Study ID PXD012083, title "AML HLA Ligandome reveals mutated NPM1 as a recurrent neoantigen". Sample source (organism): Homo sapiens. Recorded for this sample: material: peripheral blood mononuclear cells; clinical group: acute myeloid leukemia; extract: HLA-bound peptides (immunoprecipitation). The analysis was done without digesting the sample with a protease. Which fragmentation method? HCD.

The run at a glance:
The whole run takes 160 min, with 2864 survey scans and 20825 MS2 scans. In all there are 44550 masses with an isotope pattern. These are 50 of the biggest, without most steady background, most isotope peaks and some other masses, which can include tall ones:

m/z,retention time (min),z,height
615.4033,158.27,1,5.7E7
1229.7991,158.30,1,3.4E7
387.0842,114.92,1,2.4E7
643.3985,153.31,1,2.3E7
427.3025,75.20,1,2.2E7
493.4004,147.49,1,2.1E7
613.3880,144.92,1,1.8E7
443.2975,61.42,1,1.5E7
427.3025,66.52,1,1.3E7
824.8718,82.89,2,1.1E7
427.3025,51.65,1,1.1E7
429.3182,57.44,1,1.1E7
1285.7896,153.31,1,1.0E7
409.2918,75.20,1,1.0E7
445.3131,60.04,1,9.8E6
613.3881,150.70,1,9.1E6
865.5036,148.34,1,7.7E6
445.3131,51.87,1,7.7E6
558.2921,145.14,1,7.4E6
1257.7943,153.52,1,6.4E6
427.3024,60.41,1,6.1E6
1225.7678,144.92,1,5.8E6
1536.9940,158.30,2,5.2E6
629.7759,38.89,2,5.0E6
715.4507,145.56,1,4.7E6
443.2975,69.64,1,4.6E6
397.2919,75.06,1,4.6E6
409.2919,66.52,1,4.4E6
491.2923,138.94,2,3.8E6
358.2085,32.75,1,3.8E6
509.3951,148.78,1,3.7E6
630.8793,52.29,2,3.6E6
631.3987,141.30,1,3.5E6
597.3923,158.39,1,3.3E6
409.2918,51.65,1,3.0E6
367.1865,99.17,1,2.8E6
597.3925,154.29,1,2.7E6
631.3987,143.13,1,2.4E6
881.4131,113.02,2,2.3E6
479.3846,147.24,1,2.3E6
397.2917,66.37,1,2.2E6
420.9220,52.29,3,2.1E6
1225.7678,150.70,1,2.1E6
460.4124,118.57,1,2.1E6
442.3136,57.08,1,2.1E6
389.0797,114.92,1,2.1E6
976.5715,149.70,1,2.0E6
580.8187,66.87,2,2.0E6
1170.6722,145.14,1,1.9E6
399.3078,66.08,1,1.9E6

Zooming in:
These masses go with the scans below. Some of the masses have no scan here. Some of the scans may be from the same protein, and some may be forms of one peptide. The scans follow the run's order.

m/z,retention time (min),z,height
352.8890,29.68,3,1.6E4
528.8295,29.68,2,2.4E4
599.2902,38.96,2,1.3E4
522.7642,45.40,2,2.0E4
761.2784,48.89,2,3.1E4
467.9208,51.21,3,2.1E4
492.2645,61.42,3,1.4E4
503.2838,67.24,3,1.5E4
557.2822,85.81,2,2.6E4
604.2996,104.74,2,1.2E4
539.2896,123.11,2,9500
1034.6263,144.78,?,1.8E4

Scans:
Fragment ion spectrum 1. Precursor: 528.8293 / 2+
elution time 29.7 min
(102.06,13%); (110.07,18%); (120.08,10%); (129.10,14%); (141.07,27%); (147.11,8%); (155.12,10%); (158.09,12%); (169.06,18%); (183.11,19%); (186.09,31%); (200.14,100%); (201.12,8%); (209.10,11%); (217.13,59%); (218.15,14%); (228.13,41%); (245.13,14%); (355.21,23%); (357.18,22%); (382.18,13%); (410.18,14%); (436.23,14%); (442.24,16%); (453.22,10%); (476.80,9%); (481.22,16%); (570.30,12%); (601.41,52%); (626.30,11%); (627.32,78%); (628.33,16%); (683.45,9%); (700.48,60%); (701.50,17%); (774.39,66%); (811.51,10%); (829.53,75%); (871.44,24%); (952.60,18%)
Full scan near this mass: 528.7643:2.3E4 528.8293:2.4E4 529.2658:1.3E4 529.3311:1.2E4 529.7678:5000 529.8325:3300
Peak identities: a2 at 200.14, y7 at 829.53, y6 at 700.48, y5 at 601.41, b2 at 228.13, b3 at 357.18, y1-H2O at 129.10, imm. E at 102.06, y7-H2O at 811.51, y6-NH3 at 683.45, y1 at 147.11
Plausible peptides: {"NLEVGIRKK": "high, 99%"}
Source protein: Leydig cell tumor 10 kDa protein homolog (C19orf53, Q9UNZ5)

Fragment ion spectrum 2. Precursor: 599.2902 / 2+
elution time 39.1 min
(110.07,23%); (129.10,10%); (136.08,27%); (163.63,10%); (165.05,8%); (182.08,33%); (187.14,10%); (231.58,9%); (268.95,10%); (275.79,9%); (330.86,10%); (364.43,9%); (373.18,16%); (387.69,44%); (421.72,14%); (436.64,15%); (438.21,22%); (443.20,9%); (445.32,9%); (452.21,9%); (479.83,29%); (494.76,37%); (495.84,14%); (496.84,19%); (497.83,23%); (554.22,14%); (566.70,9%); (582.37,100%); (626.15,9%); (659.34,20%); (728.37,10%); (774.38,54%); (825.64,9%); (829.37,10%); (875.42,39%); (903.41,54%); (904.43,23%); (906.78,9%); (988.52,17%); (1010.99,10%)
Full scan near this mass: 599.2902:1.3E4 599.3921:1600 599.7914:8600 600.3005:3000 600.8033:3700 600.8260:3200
Peak identities: b7 at 774.38, b8 at 903.41, b7(2+) at 387.69, a8 at 875.42, y1 at 182.08, imm. Y at 136.08, b6 at 659.34, b3 at 373.18, b8-H2O(2+) at 443.20, b8(2+) at 452.21
Plausible peptides: {"SERKGTDELY": "high, 99%"}
Source protein: Protein kinase C beta type (PRKCB, P05771)

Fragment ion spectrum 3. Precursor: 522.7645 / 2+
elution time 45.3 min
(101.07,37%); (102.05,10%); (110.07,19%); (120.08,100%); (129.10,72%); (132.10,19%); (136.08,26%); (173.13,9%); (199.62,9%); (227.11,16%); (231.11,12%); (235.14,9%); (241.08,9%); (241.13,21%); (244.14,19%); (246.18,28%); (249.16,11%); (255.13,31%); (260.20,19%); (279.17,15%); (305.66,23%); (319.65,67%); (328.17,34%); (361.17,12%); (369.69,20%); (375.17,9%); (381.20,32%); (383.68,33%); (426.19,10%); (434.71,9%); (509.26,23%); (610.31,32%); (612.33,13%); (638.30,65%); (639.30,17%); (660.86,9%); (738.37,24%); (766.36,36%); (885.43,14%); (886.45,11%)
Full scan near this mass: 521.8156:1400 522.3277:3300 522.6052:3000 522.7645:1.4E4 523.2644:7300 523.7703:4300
Peak identities: imm. F at 120.08, b5(2+) at 319.65, b5 at 638.30, imm. Q at 101.07, b6 at 766.36, b6(2+) at 383.68, b3 at 381.20, a5 at 610.31, b4(2+) at 255.13, a6 at 738.37, b4 at 509.26, imm. H at 110.07, b2 at 244.14, y1 at 132.10, b2-NH3 at 227.11, y2 at 279.17, imm. E at 102.05, b6-NH3(2+) at 375.17
Plausible peptides: {"SRHQEQFI": "high, 98%"}
Source protein: UV excision repair protein RAD23 homolog A (RAD23A, P54725)

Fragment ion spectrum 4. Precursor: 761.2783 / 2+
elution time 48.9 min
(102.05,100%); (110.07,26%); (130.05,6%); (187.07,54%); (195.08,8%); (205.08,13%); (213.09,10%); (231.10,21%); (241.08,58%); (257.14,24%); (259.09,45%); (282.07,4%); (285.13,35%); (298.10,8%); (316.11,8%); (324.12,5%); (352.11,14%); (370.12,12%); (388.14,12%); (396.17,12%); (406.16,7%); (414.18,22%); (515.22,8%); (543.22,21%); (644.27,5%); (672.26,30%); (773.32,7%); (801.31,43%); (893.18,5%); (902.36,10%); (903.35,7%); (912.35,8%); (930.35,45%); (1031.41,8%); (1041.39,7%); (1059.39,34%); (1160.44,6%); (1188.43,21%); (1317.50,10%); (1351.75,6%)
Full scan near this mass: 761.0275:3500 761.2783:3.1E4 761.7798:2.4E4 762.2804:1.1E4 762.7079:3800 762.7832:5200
Peak identities: imm. E at 102.05, internal EE-H2O at 241.08, y2-H2O at 187.07, internal EE at 259.09, b7 at 930.35, b6 at 801.31, b2 at 285.13, b8 at 1059.39, b5 at 672.26, imm. H at 110.07, a2 at 257.14, b3 at 414.18, b4 at 543.22, b9 at 1188.43, internal EE-CO at 231.10, y2 at 205.08, b3-H2O at 396.17, internal EEE at 388.14, internal EEE-H2O at 370.12, a4 at 515.22, y3-H2O at 316.11, internal FEE at 406.16, a9 at 1160.44
Plausible peptides: {"HFEEEEEEEEEG": "high, 99%"}
Source protein: NAD kinase (NADK, O95544)

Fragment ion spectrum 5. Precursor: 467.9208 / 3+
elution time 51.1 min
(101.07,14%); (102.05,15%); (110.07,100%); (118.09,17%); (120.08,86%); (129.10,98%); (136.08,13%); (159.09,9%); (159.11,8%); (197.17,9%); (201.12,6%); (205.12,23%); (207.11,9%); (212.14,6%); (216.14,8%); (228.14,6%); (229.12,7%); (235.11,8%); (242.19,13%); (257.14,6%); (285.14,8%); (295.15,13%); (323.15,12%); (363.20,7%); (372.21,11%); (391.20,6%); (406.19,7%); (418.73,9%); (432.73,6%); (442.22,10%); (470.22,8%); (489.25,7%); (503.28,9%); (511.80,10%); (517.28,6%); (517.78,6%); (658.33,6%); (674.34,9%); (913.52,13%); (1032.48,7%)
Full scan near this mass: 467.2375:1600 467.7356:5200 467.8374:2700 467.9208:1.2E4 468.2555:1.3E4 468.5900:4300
Peak identities: imm. H at 110.07, imm. F at 120.08, y2 at 205.12, y1 at 118.09, imm. E at 102.05, imm. Q at 101.07, b2 at 242.19, b9 at 913.52, internal GGAH at 323.15, internal FS-CO at 207.11, internal HF at 285.14, internal FS at 235.11, y4 at 489.25, y10 at 1032.48, internal HF-CO at 257.14, b10-NH3(2+) M+1 at 517.78, b10-NH3(2+) at 517.28
Plausible peptides: {"KLKTEQGGAHFSV": "high, 99%"}
Source protein: X-ray repair cross-complementing protein 5 (XRCC5, P13010)

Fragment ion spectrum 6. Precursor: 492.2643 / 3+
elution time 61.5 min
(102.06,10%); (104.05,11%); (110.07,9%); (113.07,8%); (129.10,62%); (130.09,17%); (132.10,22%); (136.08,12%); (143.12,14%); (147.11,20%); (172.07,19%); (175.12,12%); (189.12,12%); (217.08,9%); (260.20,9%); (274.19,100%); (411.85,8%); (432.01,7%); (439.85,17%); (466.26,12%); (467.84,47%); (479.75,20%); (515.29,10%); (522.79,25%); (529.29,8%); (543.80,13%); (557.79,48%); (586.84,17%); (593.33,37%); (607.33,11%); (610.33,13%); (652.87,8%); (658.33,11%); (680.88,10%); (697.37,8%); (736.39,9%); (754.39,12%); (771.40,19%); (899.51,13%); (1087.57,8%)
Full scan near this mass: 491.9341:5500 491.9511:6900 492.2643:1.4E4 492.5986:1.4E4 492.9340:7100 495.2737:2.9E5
Peak identities: y2 at 274.19, y9(2+) at 522.79, b2 at 172.07, y10(2+) at 586.84, y1 at 175.12, y8(2+) at 466.26, imm. M at 104.05, imm. E at 102.06, y12(2+) at 680.88
Plausible peptides: {"NGMKLSGREIDVR": "high, 99%"}
Source protein: Heterogeneous nuclear ribonucleoprotein M (HNRNPM, P52272)

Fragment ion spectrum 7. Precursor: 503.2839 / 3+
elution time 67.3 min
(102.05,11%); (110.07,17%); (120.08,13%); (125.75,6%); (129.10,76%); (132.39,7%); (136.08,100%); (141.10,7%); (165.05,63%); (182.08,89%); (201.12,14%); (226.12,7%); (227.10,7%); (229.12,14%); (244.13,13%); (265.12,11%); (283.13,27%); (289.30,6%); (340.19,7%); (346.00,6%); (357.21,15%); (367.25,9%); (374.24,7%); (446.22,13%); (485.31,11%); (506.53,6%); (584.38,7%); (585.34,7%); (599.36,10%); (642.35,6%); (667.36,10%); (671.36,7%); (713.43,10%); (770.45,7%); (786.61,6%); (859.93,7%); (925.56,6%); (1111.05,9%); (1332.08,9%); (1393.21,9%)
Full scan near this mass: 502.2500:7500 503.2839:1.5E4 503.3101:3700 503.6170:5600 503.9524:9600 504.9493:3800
Peak identities: imm. Y at 136.08, y1 at 182.08, y2 at 283.13, b3 at 357.21, internal DL at 229.12, internal VT at 201.12, b2 at 244.13, imm. E at 102.05, y2-H2O at 265.12, internal VKEK at 485.31, b6 at 713.43, b2-H2O at 226.12, b3-NH3 at 340.19, b5 at 584.38, b2-NH3 at 227.10
Plausible peptides: {"KDLVKEKVGEVTY": "high, 99%"}
Source protein: Heterogeneous nuclear ribonucleoprotein M (HNRNPM, P52272)

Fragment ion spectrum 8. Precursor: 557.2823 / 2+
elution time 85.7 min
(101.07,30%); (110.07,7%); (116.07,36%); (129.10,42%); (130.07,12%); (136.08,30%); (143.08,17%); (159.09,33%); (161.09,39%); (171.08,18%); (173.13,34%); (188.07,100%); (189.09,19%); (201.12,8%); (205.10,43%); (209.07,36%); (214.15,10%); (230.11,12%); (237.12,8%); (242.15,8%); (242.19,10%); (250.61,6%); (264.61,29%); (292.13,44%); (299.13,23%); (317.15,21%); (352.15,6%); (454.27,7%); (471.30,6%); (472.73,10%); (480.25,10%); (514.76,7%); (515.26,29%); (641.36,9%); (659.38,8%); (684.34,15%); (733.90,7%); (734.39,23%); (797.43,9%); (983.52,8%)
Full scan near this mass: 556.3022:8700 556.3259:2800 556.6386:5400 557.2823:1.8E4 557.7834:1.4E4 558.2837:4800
Peak identities: y2 at 292.13, y1 at 205.10, a2 at 161.09, imm. W at 159.09, imm. Y at 136.08, imm. Q at 101.07, b3-H2O at 299.13, b3 at 317.15, b2 at 189.09, b2-H2O at 171.08, y5 at 684.34, b6-H2O at 641.36, internal TYS at 352.15
Plausible peptides: {"STQIKTYSW": "high, 99%"}
Source protein: Ras-related protein Rab-3C (RAB3C, Q96E17) (or a close relative)

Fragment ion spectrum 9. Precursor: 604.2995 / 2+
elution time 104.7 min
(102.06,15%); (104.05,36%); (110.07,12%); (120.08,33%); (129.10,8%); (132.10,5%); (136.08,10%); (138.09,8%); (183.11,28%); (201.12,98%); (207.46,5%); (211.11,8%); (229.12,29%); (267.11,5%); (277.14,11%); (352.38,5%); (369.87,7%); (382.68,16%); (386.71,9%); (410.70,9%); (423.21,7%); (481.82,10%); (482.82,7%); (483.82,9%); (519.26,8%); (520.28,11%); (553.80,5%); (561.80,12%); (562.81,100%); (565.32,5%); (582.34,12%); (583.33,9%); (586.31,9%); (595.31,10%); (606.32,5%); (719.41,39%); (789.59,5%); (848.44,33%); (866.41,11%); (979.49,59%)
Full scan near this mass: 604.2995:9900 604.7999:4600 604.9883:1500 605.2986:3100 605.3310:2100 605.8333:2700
Peak identities: a2 at 201.12, y7 at 979.49, y5 at 719.41, imm. M at 104.05, y6 at 848.44, imm. F at 120.08, b2 at 229.12, b6-H2O(2+) at 382.68, a1 at 102.06, y4 at 582.34, imm. H at 110.07, b2-H2O at 211.11, internal EHR at 423.21, y1 at 132.10, internal EH at 267.11, y4-NH3 at 565.32
Plausible peptides: {"EVMEHRFFL": "high, 99%"}
Source protein: RAC-beta serine/threonine-protein kinase (AKT2, P31751)

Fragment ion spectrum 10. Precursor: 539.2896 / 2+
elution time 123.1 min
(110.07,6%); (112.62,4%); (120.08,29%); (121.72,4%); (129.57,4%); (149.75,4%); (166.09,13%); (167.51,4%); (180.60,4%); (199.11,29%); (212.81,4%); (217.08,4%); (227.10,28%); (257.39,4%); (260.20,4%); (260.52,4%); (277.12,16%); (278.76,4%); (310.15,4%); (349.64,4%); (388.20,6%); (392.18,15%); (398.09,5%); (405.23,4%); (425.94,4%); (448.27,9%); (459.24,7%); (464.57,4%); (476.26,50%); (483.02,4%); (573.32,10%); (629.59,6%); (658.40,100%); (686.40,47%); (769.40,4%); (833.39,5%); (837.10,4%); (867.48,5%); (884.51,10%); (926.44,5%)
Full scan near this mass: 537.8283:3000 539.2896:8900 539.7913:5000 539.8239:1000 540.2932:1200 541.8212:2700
Peak identities: a6 at 658.40, b4 at 476.26, b6 at 686.40, imm. F at 120.08, internal PE-CO at 199.11, internal PE at 227.10, y2-H2O at 277.12, y3 at 392.18, y1 at 166.09, b5 at 573.32, a4 at 448.27, b4-NH3 at 459.24, b3-NH3 at 388.20, b3 at 405.23
Plausible peptides: {"RTFAPLPEF": "high, 99%"}
Source protein: E3 ubiquitin-protein ligase TRIM33 (TRIM33, Q9UPN9)

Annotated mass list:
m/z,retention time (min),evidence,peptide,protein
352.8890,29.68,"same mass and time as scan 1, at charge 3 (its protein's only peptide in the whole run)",NLEVGIRKK,C19orf53 (rests on one peptide)
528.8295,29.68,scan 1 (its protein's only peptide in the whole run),NLEVGIRKK,C19orf53 (rests on one peptide)
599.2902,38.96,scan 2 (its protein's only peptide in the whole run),SERKGTDELY,PRKCB (rests on one peptide)
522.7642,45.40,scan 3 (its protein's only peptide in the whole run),SRHQEQFI,RAD23A (rests on one peptide)
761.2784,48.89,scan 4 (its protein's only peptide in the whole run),HFEEEEEEEEEG,NADK (rests on one peptide)
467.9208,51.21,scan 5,KLKTEQGGAHFSV,XRCC5
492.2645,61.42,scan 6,NGMKLSGREIDVR,HNRNPM
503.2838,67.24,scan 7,KDLVKEKVGEVTY,HNRNPM
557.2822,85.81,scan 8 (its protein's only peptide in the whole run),STQIKTYSW,RAB3C (or a close relative) (rests on one peptide)
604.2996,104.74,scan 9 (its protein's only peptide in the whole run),EVMEHRFFL,AKT2 (rests on one peptide)
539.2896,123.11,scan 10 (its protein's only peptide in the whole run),RTFAPLPEF,TRIM33 (rests on one peptide)
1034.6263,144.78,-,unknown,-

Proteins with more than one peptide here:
- Scans 6 and 7: 2 peptides of Heterogeneous nuclear ribonucleoprotein M (HNRNPM, P52272). These scans cover residues 88-100 and 713-725 of its 730 residues.